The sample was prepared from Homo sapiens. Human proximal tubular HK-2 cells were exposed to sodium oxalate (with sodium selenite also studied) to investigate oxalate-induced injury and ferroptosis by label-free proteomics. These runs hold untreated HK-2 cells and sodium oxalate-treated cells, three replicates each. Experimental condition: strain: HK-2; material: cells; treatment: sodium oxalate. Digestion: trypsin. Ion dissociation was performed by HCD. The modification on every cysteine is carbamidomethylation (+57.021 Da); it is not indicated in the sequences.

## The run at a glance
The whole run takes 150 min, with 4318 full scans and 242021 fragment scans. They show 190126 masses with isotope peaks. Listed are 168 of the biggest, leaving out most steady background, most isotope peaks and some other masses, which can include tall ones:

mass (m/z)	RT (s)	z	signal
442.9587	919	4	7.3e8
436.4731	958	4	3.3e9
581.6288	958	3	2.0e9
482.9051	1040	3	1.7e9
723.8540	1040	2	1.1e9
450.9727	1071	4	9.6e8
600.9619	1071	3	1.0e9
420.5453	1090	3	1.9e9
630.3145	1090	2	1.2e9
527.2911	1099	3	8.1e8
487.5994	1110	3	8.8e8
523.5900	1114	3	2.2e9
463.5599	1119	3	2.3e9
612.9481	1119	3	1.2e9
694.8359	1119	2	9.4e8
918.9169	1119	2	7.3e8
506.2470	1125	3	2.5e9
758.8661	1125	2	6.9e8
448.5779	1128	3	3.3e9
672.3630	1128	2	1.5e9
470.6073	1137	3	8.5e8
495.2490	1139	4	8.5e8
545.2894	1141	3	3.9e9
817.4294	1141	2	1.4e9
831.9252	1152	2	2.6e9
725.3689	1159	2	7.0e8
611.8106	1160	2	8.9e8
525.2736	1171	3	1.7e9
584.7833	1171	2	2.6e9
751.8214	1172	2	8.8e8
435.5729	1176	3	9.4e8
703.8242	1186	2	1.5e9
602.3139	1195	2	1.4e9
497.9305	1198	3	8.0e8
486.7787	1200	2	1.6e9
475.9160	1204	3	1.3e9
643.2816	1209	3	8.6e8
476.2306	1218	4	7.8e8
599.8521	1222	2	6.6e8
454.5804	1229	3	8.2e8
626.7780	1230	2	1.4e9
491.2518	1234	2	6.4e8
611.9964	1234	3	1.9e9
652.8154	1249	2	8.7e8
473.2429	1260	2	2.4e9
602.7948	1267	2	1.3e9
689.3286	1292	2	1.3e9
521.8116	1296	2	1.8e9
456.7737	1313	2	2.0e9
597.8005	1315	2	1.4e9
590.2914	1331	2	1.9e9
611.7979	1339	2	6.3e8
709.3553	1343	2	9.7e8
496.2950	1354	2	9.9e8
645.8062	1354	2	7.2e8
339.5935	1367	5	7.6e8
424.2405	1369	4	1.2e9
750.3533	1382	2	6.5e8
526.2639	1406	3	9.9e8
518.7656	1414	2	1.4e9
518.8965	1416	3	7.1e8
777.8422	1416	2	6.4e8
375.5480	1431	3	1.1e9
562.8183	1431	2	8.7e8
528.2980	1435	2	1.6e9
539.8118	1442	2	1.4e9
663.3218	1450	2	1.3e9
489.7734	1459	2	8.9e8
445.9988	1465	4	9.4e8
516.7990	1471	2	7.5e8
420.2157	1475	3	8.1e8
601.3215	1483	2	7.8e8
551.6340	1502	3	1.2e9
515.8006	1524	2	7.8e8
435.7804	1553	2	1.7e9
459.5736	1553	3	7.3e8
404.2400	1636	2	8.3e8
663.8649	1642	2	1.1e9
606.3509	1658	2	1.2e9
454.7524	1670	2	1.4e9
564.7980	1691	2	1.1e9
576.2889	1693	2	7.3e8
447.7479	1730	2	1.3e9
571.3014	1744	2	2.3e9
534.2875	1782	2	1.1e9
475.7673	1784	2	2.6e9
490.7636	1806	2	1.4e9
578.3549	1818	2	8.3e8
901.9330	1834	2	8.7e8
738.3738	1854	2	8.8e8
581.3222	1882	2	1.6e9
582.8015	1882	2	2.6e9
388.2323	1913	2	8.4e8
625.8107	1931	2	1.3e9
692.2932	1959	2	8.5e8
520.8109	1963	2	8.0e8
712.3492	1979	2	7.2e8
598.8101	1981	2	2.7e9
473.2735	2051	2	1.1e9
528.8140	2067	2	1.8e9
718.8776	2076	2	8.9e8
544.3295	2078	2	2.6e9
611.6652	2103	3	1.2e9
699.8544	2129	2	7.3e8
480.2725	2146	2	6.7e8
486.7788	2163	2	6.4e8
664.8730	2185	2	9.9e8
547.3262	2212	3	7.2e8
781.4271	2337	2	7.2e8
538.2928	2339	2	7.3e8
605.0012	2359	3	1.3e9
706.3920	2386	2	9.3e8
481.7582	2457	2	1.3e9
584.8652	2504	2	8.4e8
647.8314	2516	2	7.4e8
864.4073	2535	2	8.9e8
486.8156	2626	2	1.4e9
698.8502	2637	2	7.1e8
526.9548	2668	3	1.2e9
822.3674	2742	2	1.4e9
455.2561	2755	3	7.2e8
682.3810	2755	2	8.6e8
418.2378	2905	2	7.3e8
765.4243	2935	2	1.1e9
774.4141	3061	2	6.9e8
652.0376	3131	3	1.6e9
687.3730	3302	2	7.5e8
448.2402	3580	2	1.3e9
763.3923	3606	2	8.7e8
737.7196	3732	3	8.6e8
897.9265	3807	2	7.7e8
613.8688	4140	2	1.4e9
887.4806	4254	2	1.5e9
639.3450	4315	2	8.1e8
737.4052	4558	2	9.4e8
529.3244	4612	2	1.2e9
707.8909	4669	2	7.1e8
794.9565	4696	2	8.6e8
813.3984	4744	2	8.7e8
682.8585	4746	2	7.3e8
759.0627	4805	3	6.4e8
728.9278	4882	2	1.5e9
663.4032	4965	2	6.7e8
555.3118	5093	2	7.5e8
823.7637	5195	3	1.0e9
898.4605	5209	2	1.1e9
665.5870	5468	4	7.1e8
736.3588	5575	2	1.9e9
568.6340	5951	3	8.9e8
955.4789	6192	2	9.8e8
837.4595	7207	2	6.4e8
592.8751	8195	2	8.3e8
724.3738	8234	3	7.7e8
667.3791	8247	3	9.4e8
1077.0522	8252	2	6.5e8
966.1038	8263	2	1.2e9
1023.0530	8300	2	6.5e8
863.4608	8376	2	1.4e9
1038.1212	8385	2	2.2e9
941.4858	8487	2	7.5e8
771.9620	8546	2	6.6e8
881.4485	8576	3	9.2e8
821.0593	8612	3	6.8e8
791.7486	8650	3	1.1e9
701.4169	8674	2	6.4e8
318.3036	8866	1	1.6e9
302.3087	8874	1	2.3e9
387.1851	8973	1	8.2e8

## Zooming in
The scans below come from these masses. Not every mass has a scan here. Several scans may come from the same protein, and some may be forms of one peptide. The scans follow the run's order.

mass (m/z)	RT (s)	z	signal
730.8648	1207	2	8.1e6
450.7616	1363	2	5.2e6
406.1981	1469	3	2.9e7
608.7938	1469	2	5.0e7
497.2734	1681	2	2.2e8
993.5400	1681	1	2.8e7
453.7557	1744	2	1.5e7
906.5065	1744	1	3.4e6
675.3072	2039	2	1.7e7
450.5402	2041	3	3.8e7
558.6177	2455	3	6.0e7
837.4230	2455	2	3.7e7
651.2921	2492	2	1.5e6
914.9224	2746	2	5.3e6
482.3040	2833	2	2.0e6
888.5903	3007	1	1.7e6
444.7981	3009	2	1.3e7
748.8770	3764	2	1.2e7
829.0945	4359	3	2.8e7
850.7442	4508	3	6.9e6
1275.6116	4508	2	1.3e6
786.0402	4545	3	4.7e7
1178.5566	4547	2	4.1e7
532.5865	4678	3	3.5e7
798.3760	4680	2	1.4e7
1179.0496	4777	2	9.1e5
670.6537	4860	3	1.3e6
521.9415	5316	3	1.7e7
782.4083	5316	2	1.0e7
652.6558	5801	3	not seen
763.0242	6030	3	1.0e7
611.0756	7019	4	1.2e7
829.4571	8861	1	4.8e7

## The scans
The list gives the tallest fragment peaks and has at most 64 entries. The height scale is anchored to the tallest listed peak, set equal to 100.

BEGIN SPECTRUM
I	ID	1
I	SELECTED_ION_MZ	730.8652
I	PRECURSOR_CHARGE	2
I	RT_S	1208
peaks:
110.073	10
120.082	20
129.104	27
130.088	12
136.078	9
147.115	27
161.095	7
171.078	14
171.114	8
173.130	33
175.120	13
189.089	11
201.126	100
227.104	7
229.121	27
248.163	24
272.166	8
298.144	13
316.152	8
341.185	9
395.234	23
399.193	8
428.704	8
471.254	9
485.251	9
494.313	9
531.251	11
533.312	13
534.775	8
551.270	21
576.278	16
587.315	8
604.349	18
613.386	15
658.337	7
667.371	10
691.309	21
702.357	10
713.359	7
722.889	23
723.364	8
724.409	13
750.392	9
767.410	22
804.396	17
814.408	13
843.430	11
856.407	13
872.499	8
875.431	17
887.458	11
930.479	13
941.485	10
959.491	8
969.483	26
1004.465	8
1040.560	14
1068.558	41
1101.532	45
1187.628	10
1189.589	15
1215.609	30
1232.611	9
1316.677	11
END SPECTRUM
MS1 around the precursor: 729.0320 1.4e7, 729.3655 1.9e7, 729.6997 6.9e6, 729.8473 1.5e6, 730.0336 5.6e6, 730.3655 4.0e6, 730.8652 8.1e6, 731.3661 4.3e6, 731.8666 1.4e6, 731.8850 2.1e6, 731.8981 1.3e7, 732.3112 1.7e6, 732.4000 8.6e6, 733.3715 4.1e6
Assignment: DISTNYYASQK[Carbamyl]K
Estimated probability: 90%
Other candidates: nothing close
Protein: Endoplasmin (HSP90B1, P14625)
Explained peaks: y1 147.115; y4 533.312; y5 604.349; y6 767.410; y7 930.479; y10 1232.611; b2 229.121; b3 316.152; b5 531.251; y1-H2O 129.104; y1-NH3 130.088; y5-NH3 587.315; y6-NH3 750.392; b3-H2O 298.144; b4-H2O 399.193; a2 201.126; imm. Y 136.078

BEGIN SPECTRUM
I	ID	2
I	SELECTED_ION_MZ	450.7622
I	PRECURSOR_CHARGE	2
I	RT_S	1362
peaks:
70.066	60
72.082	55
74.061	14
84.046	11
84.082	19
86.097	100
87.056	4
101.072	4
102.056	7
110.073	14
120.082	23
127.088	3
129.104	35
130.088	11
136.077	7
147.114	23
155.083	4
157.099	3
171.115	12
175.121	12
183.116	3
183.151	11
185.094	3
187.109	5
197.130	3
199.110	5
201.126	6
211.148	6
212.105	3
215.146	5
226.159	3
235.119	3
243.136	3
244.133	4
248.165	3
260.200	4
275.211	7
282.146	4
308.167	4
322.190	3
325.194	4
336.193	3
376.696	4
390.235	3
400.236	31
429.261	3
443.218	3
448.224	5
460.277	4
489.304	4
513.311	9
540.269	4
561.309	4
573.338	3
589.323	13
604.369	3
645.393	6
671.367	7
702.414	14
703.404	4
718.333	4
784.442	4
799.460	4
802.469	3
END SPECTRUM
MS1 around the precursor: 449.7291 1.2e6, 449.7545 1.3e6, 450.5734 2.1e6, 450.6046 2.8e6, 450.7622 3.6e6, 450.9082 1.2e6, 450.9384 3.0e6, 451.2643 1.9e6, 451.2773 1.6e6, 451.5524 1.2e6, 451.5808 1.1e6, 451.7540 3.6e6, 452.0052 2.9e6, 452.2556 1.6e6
Assignment: TPLEEAIK
Estimated probability: 99%
Other candidates: nothing close
Protein: N-alpha-acetyltransferase 15, NatA auxiliary subunit (NAA15, Q9BXJ9)
Explained peaks: y1 147.114; y2 260.200; y4 460.277; y5 589.323; y6 702.414; y7 799.460; y7^2+ 400.236; b2 199.110; y1-H2O 129.104; y1-NH3 130.088; a1 74.061; a2 171.115; internal PL-CO 183.151; internal PL 211.148; internal LE 243.136; internal LEEA 443.218; internal PLEEA 540.269; imm. P 70.066; imm. E-H2O 84.046; imm. K-NH3 84.082; imm. L/I 86.097; imm. E 102.056

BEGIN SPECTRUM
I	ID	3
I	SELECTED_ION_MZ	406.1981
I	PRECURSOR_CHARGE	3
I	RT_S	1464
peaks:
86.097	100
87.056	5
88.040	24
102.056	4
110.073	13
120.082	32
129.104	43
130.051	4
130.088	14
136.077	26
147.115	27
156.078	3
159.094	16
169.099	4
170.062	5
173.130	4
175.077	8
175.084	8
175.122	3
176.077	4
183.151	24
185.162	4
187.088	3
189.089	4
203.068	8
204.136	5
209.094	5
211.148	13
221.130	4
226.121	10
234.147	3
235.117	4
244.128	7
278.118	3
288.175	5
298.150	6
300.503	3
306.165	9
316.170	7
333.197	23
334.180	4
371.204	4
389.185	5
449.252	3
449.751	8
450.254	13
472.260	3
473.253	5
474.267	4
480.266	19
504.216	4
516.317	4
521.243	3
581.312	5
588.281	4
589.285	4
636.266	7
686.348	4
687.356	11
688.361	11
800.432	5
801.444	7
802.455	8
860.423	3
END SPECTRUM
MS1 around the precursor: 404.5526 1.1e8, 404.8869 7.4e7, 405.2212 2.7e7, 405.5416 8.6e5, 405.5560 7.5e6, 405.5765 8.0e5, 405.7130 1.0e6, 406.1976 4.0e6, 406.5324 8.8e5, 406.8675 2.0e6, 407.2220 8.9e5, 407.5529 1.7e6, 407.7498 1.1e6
Assignment: DKYNDTFWK
Estimated probability: 99%
Other candidates: nothing close
Protein: Endoplasmin (HSP90B1, P14625)
Explained peaks: y1 147.115; y2 333.197; y3 480.266; y4 581.312; b2 244.128; b4 521.243; b5 636.266; y1-H2O 129.104; y1-NH3 130.088; y2-NH3 316.170; b2-H2O 226.121; b3-H2O 389.185; b4-NH3 504.216; a1 88.040; imm. N 87.056; imm. F 120.082; imm. Y 136.077; imm. W 159.094

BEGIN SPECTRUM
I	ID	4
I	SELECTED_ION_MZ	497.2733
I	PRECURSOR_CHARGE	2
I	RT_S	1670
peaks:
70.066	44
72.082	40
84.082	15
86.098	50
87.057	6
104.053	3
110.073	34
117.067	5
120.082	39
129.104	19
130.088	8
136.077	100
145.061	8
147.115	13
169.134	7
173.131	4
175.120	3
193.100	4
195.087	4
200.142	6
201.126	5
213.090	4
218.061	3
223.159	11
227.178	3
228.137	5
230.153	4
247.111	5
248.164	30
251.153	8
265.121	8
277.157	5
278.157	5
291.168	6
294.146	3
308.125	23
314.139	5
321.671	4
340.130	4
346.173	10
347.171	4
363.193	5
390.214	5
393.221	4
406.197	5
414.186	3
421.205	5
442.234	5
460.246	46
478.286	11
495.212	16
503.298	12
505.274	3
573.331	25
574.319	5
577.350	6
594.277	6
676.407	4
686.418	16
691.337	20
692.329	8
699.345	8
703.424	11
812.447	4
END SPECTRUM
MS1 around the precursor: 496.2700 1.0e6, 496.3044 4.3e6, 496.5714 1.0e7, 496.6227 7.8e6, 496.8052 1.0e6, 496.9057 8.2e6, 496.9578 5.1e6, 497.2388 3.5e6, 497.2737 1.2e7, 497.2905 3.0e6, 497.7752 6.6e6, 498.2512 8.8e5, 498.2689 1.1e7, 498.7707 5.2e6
Assignment: SGYLLPDTK
Estimated probability: 99%
Other candidates: nothing close
Protein: Endoplasmin (HSP90B1, P14625)
Explained peaks: y1 147.115; y2 248.164; y3 363.193; y4 460.246; y5 573.331; y6 686.418; b2 145.061; b3 308.125; y1-H2O 129.104; y1-NH3 130.088; y2-H2O 230.153; y4-H2O 442.234; a2 117.067; internal PD 213.090; internal LL 227.178; internal YL 277.157; internal PDT 314.139; imm. P 70.066; imm. K-NH3 84.082; imm. L/I 86.098; imm. Y 136.077

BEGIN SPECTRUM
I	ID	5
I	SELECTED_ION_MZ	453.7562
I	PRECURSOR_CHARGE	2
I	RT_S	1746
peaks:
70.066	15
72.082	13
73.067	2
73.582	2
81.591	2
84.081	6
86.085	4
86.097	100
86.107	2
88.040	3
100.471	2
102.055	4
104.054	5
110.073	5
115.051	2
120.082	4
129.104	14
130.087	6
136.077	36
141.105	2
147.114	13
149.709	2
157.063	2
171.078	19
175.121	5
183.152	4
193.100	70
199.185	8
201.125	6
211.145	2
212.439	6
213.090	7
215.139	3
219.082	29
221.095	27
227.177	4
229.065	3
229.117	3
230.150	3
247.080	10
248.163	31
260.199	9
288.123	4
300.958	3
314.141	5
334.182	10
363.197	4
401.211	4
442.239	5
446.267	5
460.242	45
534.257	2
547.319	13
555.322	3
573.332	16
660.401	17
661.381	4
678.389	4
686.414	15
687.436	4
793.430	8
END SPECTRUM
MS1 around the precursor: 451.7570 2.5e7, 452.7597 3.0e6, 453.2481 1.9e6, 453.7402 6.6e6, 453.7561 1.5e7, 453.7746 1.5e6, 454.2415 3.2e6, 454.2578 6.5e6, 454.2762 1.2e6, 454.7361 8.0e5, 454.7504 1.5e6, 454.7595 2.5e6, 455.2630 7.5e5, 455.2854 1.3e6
Compared with scan 4, this peptide measures about 87.03 Da lighter. Shared peaks include that scan's y1, y2, y3, y4, y5 and y6. Moved by the same mass: that scan's b3 to 221.095 (b2 here).
Assignment: GYLLPDTK
Estimated probability: 99%
Other candidates: nothing close
Protein: Endoplasmin (HSP90B1, P14625)
Explained peaks: y1 147.114; y2 248.163; y3 363.197; y4 460.242; y5 573.332; y6 686.414; b2 221.095; b3 334.182; y1-H2O 129.104; y1-NH3 130.087; y2-H2O 230.150; y4-H2O 442.239; y5-H2O 555.322; a2 193.100; internal LP-CO 183.152; internal LP 211.145; internal PD 213.090; internal LL 227.177; imm. P 70.066; imm. K-NH3 84.081; imm. L/I 86.097; imm. D 88.040; imm. Y 136.077

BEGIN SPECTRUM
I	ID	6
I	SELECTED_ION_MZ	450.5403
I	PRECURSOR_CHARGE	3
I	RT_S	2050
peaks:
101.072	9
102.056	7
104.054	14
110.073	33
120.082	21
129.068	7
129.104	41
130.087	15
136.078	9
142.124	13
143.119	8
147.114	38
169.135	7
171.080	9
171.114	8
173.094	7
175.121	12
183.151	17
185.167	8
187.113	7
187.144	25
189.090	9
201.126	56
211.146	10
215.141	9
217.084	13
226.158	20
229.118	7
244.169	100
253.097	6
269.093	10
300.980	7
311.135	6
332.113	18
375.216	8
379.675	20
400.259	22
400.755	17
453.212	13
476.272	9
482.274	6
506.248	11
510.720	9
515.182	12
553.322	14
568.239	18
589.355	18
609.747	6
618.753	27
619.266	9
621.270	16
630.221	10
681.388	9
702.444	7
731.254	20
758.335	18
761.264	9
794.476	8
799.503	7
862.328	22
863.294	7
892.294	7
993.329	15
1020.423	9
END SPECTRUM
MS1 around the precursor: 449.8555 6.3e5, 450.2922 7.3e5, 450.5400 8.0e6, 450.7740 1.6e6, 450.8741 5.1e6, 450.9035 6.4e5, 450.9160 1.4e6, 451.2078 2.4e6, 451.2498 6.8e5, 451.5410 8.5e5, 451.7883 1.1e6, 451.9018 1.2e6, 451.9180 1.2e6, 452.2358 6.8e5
Assignment: ITDDFHDMMPK
Estimated probability: 99%
Other candidates: nothing close
Protein: Endoplasmin (HSP90B1, P14625)
Explained peaks: y1 147.114; y2 244.169; y3 375.216; y4 506.248; y5 621.270; y5^2+ 311.135; y6 758.335; y6^2+ 379.675; y7^2+ 453.212; y8 1020.423; y8^2+ 510.720; y9^2+ 568.239; y10^2+ 618.753; b2 215.141; y1-H2O 129.104; y1-NH3 130.087; y2-H2O 226.158; y10-H2O^2+ 609.747; a2 187.144; internal TD-CO 189.090; internal TD 217.084; internal TDD 332.113; imm. M 104.054; imm. H 110.073; imm. F 120.082

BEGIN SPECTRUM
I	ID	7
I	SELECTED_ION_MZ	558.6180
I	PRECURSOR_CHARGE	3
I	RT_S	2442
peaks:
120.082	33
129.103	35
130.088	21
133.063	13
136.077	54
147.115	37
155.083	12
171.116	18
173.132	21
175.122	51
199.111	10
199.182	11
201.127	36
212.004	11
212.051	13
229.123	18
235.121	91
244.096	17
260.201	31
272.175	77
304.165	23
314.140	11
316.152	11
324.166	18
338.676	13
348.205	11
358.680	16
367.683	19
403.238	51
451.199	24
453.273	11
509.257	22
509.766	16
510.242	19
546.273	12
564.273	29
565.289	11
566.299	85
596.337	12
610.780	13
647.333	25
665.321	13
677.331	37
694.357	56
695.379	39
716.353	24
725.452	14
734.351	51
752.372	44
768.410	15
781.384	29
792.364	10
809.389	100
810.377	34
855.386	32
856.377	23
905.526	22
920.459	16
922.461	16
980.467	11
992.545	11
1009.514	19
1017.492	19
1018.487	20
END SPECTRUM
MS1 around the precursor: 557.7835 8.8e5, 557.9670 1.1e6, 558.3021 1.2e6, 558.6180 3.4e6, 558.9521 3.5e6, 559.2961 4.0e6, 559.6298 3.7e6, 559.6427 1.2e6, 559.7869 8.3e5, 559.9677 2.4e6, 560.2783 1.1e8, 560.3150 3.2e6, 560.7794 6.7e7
Assignment: HPTDITSLDQYVER
Estimated probability: 99%
Other candidates: nothing close
Protein: Endoplasmin (HSP90B1, P14625)
Explained peaks: y1 175.122; y2 304.165; y3 403.238; y4 566.299; y5 694.357; y6 809.389; y7 922.461; y8 1009.514; b2 235.121; b4 451.199; b5 564.273; b6 665.321; b7 752.372; b9 980.467; y5-NH3 677.331; y5-H2O^2+ 338.676; y6-NH3 792.364; b5-H2O 546.273; b6-H2O 647.333; b6-H2O^2+ 324.166; b7-H2O 734.351; b7-H2O^2+ 367.683; internal PT-CO 171.116; internal SL-CO 173.132; internal PT 199.111; internal SL 201.127; internal DI 229.123; internal DQ 244.096; internal PTD 314.140; internal SLD 316.152; imm. Y 136.077

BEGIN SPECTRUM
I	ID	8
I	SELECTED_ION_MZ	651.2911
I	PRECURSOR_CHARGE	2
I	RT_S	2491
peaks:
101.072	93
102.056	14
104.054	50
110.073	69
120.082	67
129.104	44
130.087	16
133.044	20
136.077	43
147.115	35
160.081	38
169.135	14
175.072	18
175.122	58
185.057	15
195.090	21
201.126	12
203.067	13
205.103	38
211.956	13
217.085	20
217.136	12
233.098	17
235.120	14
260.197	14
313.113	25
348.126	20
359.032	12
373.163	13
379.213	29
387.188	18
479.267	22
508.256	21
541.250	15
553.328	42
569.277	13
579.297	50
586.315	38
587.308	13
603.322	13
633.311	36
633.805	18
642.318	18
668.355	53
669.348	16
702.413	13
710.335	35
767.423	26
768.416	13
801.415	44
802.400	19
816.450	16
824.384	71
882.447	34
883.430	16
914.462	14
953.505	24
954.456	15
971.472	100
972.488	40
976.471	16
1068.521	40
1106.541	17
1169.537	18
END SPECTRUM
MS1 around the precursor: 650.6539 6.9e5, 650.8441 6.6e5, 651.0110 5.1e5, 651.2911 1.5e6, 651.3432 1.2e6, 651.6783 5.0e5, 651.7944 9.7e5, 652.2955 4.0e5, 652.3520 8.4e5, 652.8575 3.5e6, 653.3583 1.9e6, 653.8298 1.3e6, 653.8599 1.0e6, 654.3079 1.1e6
Assignment: DSQFNMAEGFR
Estimated probability: 99%
Other candidates: nothing close
Protein: 2'-5'-oligoadenylate synthase 3 (OAS3, Q9Y6K5)
Explained peaks: y1 175.122; y3 379.213; y4 508.256; y5 579.297; y6 710.335; y7 824.384; b2 203.067; y9-H2O^2+ 541.250; y10-NH3 1169.537; b2-H2O 185.057; b3-H2O 313.113; a2 175.072; imm. Q 101.072; imm. E 102.056; imm. M 104.054; imm. F 120.082

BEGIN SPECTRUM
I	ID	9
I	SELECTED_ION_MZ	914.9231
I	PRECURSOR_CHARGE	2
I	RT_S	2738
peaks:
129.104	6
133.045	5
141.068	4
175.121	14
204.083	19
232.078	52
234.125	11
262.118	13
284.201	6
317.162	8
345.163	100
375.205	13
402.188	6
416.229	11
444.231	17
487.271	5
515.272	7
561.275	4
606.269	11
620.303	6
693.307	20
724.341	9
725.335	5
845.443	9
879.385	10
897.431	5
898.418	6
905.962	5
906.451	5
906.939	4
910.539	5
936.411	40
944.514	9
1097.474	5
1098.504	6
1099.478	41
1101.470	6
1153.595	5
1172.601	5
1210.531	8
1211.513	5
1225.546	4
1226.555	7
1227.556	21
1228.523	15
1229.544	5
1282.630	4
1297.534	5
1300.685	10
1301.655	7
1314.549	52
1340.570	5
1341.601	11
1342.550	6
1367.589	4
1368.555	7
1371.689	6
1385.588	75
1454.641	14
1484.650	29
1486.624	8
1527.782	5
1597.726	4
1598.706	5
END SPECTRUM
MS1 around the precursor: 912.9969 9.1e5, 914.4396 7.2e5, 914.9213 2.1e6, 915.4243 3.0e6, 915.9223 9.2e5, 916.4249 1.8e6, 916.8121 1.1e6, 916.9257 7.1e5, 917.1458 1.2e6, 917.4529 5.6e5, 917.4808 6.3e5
Assignment: CALVASQYGWSGNMER
Estimated probability: 99%
Other candidates: nothing close
Protein: Endoplasmin (HSP90B1, P14625) (or a close relative)
Explained peaks: y1 175.121; y5 606.269; y6 693.307; y7 879.385; y8 936.411; y9 1099.478; y10 1227.556; y11 1314.549; y12 1385.588; y13 1484.650; y14 1597.726; b2 232.078; b3 345.163; b4 444.231; b5 515.272; y11-NH3 1297.534; y12-H2O 1367.589; y12-NH3 1368.555; a1 133.045; a2 204.083; a3 317.162; a5 487.271; internal ALV 284.201

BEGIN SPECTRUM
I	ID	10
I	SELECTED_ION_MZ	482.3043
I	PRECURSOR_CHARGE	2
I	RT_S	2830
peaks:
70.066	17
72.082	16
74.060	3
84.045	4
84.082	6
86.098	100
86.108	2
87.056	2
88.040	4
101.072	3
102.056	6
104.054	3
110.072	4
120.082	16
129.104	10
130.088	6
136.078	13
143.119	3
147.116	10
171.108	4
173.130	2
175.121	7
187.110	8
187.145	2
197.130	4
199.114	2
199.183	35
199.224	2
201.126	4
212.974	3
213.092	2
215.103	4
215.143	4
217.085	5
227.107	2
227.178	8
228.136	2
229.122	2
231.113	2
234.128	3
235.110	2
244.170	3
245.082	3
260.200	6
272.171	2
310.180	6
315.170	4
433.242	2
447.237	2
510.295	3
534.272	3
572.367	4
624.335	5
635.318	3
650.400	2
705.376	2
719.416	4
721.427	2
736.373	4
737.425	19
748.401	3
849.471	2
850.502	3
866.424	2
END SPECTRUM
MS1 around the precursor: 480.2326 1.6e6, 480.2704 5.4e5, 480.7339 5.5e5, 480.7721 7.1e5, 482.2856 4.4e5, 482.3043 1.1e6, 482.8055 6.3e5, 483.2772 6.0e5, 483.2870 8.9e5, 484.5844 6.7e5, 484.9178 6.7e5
Assignment: LIINSLYK
Estimated probability: 90%
Other candidates: nothing close
Protein: Endoplasmin (HSP90B1, P14625)
Explained peaks: y1 147.116; y2 310.180; y4 510.295; y5 624.335; y6 737.425; y7 850.502; b2 227.178; y1-H2O 129.104; y1-NH3 130.088; y6-H2O 719.416; a2 199.183; internal SL-CO 173.130; internal SL 201.126; internal IN 228.136; internal INS 315.170; imm. K-NH3 84.082; imm. L/I 86.098; imm. N 87.056; imm. Y 136.078

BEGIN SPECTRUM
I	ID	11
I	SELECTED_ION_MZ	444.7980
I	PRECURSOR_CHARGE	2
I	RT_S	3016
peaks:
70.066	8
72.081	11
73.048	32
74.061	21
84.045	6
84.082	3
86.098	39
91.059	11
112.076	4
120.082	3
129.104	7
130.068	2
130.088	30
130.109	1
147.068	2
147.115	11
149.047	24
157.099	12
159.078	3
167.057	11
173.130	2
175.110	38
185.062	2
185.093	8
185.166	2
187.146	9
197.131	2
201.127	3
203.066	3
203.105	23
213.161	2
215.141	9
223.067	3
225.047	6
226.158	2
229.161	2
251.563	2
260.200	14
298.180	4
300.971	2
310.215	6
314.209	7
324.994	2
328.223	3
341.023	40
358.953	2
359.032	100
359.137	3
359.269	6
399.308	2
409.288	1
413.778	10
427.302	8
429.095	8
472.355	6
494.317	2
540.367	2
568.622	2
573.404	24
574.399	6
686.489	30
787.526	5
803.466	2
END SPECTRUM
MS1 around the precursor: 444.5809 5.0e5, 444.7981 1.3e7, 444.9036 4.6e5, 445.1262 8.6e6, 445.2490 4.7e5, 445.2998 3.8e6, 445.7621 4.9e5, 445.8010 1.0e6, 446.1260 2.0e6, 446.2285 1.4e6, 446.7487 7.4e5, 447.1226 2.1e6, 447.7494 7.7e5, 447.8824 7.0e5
Assignment: TTITLVLK
Estimated probability: 99%
Other candidates: nothing close
Protein: Endoplasmin (HSP90B1, P14625)
Explained peaks: y1 147.115; y2 260.200; y3 359.269; y4 472.355; y5 573.404; y6 686.489; b2 203.105; y1-H2O 129.104; y1-NH3 130.088; b2-H2O 185.093; b3-H2O 298.180; a1 74.061; a2 175.110; internal LV-CO 185.166; internal TI-CO 187.146; internal TI-H2O 197.131; internal LV 213.161; internal TI 215.141; internal TLV 314.209; imm. V 72.081; imm. K-NH3 84.082; imm. L/I 86.098

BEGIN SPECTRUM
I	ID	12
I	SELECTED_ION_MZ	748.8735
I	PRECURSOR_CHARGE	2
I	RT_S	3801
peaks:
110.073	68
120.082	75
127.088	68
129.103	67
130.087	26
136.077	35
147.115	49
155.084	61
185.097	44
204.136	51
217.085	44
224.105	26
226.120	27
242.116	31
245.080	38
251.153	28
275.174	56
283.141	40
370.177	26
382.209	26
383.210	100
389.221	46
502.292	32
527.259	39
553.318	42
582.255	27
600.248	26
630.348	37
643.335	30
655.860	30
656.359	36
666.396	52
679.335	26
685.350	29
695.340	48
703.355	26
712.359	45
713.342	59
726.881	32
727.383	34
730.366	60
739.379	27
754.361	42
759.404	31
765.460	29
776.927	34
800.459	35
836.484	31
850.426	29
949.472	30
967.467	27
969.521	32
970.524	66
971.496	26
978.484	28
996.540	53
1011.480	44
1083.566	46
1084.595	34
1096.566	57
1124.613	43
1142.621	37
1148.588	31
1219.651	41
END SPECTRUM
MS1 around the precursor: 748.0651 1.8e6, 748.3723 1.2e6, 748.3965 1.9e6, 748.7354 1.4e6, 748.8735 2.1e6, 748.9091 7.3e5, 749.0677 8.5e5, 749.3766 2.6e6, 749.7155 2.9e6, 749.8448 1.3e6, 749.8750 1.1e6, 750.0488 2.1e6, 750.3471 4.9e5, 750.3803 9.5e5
Assignment: DEQGACAVLAVHLN
Estimated probability: 99%
Other candidates: nothing close
Protein: Macrophage-capping protein (CAPG, P40121)
Explained peaks: y3 383.210; y5 553.318; y6 666.396; y7 765.460; y8 836.484; y9 996.540; y11 1124.613; b2 245.080; a2 217.085; imm. H 110.073

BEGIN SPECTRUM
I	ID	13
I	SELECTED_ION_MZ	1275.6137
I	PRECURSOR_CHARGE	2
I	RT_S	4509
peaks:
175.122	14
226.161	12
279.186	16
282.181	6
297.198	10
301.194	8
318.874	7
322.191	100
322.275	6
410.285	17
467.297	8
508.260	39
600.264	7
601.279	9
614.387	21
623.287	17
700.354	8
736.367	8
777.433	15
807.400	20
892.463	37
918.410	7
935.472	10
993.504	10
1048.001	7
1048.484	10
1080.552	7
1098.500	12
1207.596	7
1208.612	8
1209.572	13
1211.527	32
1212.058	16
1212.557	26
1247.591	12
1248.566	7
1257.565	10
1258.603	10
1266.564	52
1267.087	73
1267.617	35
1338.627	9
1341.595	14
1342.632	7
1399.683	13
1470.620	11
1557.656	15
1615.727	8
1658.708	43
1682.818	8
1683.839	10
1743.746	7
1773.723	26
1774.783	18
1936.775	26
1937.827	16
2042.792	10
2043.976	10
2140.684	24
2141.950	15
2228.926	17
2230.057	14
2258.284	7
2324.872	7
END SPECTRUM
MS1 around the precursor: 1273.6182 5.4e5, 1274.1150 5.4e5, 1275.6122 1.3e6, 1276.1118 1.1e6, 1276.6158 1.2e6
Assignment: KPALGFYDTSEENYQALDADFR
Estimated probability: 99%
Other candidates: nothing close
Protein: Cell division cycle 5-like protein (CDC5L, Q99459)
Explained peaks: y1 175.122; y2 322.191; y4 508.260; y5 623.287; y6 736.367; y7 807.400; y8 935.472; y9 1098.500; y10 1212.557; y11 1341.595; y13 1557.656; y14 1658.708; y15 1773.723; y21^2+ 1211.527; b3 297.198; b5 467.297; b7 777.433; b8 892.463; b9 993.504; b10 1080.552; b11 1209.572; b12 1338.627; b14 1615.727; b3-H2O 279.186; b19-H2O^2+ 1048.484; precursor-H2O^2+ 1266.564; precursor-NH3^2+ 1267.087; internal PAL 282.181

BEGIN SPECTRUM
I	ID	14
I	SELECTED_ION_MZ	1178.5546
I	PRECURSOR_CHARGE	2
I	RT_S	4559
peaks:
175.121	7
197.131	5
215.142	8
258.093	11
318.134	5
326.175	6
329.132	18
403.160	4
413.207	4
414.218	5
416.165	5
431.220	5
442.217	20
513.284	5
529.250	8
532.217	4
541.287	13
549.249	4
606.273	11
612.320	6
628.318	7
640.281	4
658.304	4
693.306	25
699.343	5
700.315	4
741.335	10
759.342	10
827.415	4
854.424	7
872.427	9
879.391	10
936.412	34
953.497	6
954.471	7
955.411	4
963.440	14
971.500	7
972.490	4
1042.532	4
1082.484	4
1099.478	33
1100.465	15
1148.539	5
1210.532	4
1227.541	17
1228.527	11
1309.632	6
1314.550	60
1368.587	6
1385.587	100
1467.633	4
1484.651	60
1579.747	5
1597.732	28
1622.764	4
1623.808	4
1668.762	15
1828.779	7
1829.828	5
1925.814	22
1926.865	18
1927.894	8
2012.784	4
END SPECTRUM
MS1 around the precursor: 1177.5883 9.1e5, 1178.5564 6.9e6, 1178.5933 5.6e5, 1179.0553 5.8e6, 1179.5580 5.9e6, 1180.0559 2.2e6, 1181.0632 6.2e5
Against scan 9, this peptide measures about 527.26 Da heavier. Recurring here: scan 9's y7, y8, y9, y10, y11, y12, y13 and y14. Moved by the same mass: that scan's b2 to 759.342 (b7 here), b3 to 872.427 (b8 here), b4 to 971.500 (b9 here), b5 to 1042.532 (b10 here).
Assignment: LTESPCALVASQYGWSGNMER
Estimated probability: 99%
Other candidates: nothing close
Protein: Endoplasmin (HSP90B1, P14625)
Explained peaks: y1 175.121; y4 549.249; y5 606.273; y6 693.306; y7 879.391; y8 936.412; y9 1099.478; y10 1227.541; y11 1314.550; y12 1385.587; y13 1484.651; y14 1597.732; y15 1668.762; y17^2+ 963.440; b2 215.142; b4 431.220; b7 759.342; b8 872.427; b9 971.500; b10 1042.532; y4-NH3 532.217; y12-NH3 1368.587; y13-NH3 1467.633; y14-H2O 1579.747; b2-H2O 197.131; b3-H2O 326.175; b4-H2O 413.207; b7-H2O 741.335; b8-H2O 854.424; b9-H2O 953.497; internal PC 258.093; internal TES 318.134; internal PCA 329.132; internal SPCA 416.165; internal PCAL 442.217; internal PCALV 541.287; internal PCALVA 612.320

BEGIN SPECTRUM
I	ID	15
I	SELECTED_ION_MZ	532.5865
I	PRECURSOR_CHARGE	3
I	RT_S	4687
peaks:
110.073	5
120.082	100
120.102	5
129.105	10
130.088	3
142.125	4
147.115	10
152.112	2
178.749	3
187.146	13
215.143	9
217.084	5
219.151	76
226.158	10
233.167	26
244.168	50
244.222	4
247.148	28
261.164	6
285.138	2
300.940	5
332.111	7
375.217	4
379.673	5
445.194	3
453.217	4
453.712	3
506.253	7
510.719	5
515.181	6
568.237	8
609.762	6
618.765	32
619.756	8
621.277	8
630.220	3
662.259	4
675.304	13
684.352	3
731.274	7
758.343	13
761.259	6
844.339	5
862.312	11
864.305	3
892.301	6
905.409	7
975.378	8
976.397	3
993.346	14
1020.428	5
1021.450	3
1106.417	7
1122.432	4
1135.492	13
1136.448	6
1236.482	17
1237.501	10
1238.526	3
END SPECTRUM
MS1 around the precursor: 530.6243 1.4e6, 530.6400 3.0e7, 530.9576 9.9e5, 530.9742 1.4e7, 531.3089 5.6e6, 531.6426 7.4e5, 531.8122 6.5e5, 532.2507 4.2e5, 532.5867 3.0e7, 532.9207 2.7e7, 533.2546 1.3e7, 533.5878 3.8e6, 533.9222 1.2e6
Compared with scan 6, this peptide measures about 246.14 Da heavier. The peaks in common include that scan's y4, y5, y6, y6^2+, y8, y8^2+, y9^2+ and y10^2+.
Assignment: VFITDDFHDMMPK
Estimated probability: 99%
Other candidates: nothing close
Protein: Endoplasmin (HSP90B1, P14625)
Explained peaks: y1 147.115; y2 244.168; y3 375.217; y4 506.253; y5 621.277; y6 758.343; y6^2+ 379.673; y7 905.409; y8 1020.428; y8^2+ 510.719; y9^2+ 568.237; y10^2+ 618.765; y11^2+ 675.304; b2 247.148; y1-H2O 129.105; y1-NH3 130.088; y2-H2O 226.158; y10-H2O^2+ 609.762; a2 219.151; internal IT-CO 187.146; internal IT 215.143; internal TD 217.084; internal FI-CO 233.167; internal FI 261.164; internal FH 285.138; internal TDD 332.111; internal ITDD 445.194; internal HDMM 515.181; imm. H 110.073; imm. F 120.082

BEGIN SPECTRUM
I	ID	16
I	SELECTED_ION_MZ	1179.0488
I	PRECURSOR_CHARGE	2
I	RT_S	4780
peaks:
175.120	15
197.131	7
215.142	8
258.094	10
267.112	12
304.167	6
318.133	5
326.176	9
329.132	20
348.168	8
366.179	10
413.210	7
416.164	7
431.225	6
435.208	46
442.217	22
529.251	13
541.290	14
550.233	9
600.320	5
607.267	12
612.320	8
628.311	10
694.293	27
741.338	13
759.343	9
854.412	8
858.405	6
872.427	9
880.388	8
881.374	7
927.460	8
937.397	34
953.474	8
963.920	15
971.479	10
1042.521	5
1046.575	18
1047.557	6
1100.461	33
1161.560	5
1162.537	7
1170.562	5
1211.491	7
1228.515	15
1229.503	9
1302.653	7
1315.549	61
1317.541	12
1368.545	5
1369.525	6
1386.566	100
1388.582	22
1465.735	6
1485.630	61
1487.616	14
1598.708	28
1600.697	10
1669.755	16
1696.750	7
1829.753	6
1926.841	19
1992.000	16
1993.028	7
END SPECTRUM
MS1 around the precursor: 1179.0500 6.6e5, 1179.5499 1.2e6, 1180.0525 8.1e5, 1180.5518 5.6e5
Relative to scan 14, this peptide measures about 0.99 Da heavier. The peaks in common include scan 14's b2, b4, b7, b8, b9, b10 and y1. Shifted by that mass: scan 14's y4 to 550.233, y5 to 607.267, y6 to 694.293, y8 to 937.397, y9 to 1100.461.
Assignment: LTESPCALVASQYGWSGN[Deamidated]MER
Estimated probability: 99%
Other candidates: nothing close
Protein: Endoplasmin (HSP90B1, P14625)
Explained peaks: y1 175.120; y2 304.167; y3 435.208; y4 550.233; y5 607.267; y6 694.293; y8 937.397; y9 1100.461; y10 1228.515; y11 1315.549; y12 1386.566; y13 1485.630; y14 1598.708; y15 1669.755; y17 1926.841; y17^2+ 963.920; b2 215.142; b4 431.225; b7 759.343; b8 872.427; b9 971.479; b10 1042.521; y10-NH3 1211.491; y12-H2O 1368.545; y12-NH3 1369.525; b2-H2O 197.131; b3-H2O 326.176; b4-H2O 413.210; b7-H2O 741.338; b8-H2O 854.412; b9-H2O 953.474; internal PC 258.094; internal TES 318.133; internal PCA 329.132; internal SPCA 416.164; internal PCAL 442.217; internal PCALVA 612.320

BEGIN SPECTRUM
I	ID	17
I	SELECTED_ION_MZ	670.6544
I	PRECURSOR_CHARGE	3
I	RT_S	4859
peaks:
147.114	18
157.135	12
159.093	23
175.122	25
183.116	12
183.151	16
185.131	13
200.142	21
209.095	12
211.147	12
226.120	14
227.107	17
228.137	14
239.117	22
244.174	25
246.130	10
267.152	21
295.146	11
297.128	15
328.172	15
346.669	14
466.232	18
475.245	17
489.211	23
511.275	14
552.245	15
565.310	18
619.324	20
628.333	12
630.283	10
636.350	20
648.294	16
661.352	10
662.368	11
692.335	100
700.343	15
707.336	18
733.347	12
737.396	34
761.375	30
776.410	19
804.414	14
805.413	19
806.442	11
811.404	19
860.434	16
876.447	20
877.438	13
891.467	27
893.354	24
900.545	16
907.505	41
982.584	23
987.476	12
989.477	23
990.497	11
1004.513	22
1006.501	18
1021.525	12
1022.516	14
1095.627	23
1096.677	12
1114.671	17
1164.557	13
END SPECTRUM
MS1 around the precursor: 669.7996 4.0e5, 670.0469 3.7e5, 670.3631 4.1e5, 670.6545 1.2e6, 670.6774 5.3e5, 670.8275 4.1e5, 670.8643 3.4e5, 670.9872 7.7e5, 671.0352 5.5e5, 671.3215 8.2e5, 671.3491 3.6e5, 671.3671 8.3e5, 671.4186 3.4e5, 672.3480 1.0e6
Assignment: EPVDEYCIQALPEFDGK
Estimated probability: 90%
Other candidates: nothing close
Protein: Endoplasmin (HSP90B1, P14625)
Explained peaks: y1 147.114; y4 466.232; y6 692.335; y6^2+ 346.669; y7 805.413; y8 876.447; y9 1004.513; b2 227.107; b7 893.354; y9-NH3 987.476; b2-H2O 209.095; b5-H2O 552.245

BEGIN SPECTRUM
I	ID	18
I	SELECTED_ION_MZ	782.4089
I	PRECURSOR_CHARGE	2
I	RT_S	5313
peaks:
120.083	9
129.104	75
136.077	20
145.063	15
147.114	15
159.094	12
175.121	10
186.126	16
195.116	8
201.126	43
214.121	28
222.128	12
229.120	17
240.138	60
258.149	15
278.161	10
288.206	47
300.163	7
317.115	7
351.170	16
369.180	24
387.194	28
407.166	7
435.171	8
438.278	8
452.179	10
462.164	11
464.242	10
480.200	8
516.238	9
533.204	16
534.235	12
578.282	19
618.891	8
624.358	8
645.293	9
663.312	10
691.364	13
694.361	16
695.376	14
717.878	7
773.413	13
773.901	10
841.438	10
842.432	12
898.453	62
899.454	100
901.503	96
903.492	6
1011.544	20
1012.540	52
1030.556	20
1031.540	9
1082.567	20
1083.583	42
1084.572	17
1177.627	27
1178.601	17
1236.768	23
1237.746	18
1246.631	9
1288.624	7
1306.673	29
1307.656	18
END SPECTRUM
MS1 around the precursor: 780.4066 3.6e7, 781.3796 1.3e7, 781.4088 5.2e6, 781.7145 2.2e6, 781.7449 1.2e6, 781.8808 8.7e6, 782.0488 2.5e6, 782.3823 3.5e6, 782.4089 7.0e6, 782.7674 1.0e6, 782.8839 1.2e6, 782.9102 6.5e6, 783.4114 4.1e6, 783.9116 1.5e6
Assignment: EKEFEPLLNWMK
Estimated probability: 99%
Other candidates: nothing close
Protein: Endoplasmin (HSP90B1, P14625)
Explained peaks: y1 147.114; y2 278.161; y3 464.242; y4 578.282; y5 691.364; y7 901.503; y8 1030.556; y9 1177.627; y10 1306.673; y11^2+ 717.878; b2 258.149; b3 387.194; b5 663.312; y1-H2O 129.104; y8-H2O 1012.540; b2-H2O 240.138; b3-H2O 369.180; b5-H2O 645.293; b9-H2O 1082.567; precursor-H2O^2+ 773.413; precursor-NH3^2+ 773.901; internal PLLN 438.278; internal PLLNW 624.358; imm. F 120.083; imm. W 159.094

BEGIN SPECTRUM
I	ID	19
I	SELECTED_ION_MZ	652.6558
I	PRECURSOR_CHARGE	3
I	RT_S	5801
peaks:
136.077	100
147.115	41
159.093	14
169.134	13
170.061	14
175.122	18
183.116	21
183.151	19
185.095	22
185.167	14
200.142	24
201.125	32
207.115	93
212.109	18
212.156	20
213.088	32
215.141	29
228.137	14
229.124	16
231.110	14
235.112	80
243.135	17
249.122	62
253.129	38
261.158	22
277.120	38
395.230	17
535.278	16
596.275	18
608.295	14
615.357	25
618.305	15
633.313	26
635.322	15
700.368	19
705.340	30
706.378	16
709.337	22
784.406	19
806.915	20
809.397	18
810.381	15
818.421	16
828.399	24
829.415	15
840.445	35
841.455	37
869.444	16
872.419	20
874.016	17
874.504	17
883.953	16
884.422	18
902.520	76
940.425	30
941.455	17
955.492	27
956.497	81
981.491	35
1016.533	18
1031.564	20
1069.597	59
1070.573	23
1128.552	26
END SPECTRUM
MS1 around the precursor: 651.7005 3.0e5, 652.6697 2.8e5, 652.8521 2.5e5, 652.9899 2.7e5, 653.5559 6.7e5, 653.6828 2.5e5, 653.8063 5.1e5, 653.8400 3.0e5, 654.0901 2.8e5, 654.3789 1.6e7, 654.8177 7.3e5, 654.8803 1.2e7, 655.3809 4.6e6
Assignment: DPMAYIHFTAEGEVTFK
Estimated probability: 99%
Other candidates: nothing close
Protein: Endoplasmin (HSP90B1, P14625)
Explained peaks: y1 147.115; y3 395.230; y7 809.397; y9 981.491; y10 1128.552; y11^2+ 633.313; y14^2+ 806.915; y15^2+ 872.419; b2 213.088; a2 185.095; imm. Y 136.077

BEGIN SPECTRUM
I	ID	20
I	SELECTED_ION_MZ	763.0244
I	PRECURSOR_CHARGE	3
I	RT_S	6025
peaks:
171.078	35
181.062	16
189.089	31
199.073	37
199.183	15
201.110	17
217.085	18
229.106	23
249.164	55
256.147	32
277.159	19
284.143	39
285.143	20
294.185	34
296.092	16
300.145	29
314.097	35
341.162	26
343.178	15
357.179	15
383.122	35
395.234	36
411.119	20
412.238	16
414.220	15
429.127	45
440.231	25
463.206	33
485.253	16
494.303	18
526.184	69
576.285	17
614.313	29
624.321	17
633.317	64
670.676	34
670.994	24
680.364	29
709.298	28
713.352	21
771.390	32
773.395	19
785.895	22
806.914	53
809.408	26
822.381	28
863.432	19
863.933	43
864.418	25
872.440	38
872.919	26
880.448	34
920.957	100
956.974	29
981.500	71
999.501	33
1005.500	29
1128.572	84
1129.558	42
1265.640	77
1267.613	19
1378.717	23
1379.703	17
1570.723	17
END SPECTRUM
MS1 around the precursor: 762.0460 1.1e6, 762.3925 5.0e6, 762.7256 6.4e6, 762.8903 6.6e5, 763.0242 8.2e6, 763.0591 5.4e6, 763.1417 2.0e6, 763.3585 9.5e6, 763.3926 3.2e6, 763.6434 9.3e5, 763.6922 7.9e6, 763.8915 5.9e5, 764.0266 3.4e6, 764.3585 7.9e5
Compared with scan 19, this peptide measures about 331.11 Da heavier. Shared peaks include scan 19's y3, y7, y9, y10, y11^2+ and y14^2+.
Assignment: ESDDPMAYIHFTAEGEVTFK
Estimated probability: 99%
Other candidates: nothing close
Protein: Endoplasmin (HSP90B1, P14625)
Explained peaks: y2 294.185; y3 395.234; y4 494.303; y6 680.364; y7 809.408; y8 880.448; y9 981.500; y10 1128.572; y11 1265.640; y11^2+ 633.317; y12 1378.717; y13^2+ 771.390; y14^2+ 806.914; y15^2+ 872.440; y16^2+ 920.957; b2 217.085; y2-NH3 277.159; y11-H2O^2+ 624.321; y15-H2O^2+ 863.432; y15-NH3^2+ 863.933; b2-H2O 199.073; b3-H2O 314.097; b4-H2O 429.127; b5-H2O 526.184; a2 189.089; internal YIH 414.220; internal PMAY 463.206; internal AYIH 485.253; internal PMAYIH 713.352

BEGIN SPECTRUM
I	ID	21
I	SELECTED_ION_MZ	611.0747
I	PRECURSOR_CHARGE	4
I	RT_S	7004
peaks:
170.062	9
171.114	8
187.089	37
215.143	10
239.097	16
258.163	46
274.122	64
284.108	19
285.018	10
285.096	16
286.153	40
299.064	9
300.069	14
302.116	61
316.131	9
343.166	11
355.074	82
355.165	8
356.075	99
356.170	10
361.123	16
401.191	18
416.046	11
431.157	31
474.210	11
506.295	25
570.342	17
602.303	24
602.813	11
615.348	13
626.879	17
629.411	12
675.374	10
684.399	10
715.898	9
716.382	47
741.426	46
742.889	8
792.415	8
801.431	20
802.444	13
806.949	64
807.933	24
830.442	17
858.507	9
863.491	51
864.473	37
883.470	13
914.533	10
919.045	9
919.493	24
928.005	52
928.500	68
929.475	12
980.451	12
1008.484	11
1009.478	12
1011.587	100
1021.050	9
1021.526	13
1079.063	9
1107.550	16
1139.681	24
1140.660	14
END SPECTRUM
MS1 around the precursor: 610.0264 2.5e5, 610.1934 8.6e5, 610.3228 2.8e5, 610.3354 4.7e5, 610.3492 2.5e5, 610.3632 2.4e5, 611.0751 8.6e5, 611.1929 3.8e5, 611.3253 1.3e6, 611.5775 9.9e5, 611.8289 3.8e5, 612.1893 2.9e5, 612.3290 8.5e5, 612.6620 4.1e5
Assignment: VWDWELMNDIKPIWQRPSK
Estimated probability: 99%
Other candidates: nothing close
Protein: Endoplasmin (HSP90B1, P14625)
Explained peaks: y5 615.348; y6 801.431; y7 914.533; y8 1011.587; y8^2+ 506.295; y9 1139.681; y9^2+ 570.342; y10^2+ 626.879; y11^2+ 684.399; y12^2+ 741.426; y13^2+ 806.949; y14^2+ 863.491; y15^2+ 928.005; y16^2+ 1021.050; b2 286.153; b3 401.191; y15-NH3^2+ 919.493; a2 258.163; internal NDI 343.166; internal MND 361.123; internal DWE 431.157; y15^2+ isotope 928.500

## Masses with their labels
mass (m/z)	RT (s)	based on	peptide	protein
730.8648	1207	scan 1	DISTNYYASQK[Carbamyl]K	HSP90B1
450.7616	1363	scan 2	TPLEEAIK	NAA15
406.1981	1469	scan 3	DKYNDTFWK	HSP90B1
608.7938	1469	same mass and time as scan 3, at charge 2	DKYNDTFWK	HSP90B1
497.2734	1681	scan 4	SGYLLPDTK	HSP90B1
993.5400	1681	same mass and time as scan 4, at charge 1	SGYLLPDTK	HSP90B1
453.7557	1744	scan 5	GYLLPDTK	HSP90B1
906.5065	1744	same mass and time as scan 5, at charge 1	GYLLPDTK	HSP90B1
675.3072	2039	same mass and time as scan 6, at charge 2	ITDDFHDMMPK	HSP90B1
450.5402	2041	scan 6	ITDDFHDMMPK	HSP90B1
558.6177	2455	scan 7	HPTDITSLDQYVER	HSP90B1
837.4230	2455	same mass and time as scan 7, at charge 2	HPTDITSLDQYVER	HSP90B1
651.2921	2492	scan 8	DSQFNMAEGFR	OAS3
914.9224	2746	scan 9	CALVASQYGWSGNMER	HSP90B1 (or a close relative)
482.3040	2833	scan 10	LIINSLYK	HSP90B1
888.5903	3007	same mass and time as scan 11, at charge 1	TTITLVLK	HSP90B1
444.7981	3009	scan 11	TTITLVLK	HSP90B1
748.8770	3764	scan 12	DEQGACAVLAVHLN	CAPG
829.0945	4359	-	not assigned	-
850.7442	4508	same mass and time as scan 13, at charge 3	KPALGFYDTSEENYQALDADFR	CDC5L
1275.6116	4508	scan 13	KPALGFYDTSEENYQALDADFR	CDC5L
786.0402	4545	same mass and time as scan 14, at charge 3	LTESPCALVASQYGWSGNMER	HSP90B1
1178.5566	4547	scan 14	LTESPCALVASQYGWSGNMER	HSP90B1
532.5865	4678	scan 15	VFITDDFHDMMPK	HSP90B1
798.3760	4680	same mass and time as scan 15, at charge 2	VFITDDFHDMMPK	HSP90B1
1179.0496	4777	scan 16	LTESPCALVASQYGWSGN[Deamidated]MER	HSP90B1
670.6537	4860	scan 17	EPVDEYCIQALPEFDGK	HSP90B1
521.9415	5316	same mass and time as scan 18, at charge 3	EKEFEPLLNWMK	HSP90B1
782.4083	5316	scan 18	EKEFEPLLNWMK	HSP90B1
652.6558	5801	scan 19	DPMAYIHFTAEGEVTFK	HSP90B1
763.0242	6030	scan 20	ESDDPMAYIHFTAEGEVTFK	HSP90B1
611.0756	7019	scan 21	VWDWELMNDIKPIWQRPSK	HSP90B1
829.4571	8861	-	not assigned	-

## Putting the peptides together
- Scans 1, 3, 4, 5, 6, 7, 9, 10, 11, 14, 15, 16, 17, 18, 19, 20 and 21: 16 peptides of Endoplasmin (HSP90B1, P14625). These scans cover residues 88-95, 245-252, 330-348, 365-384, 416-428, 478-486, 517-530, 570-586, 612-623, 640-660, 672-683 and 725-733 of its 803 residues. 1 of the peptides could also come from a close relative.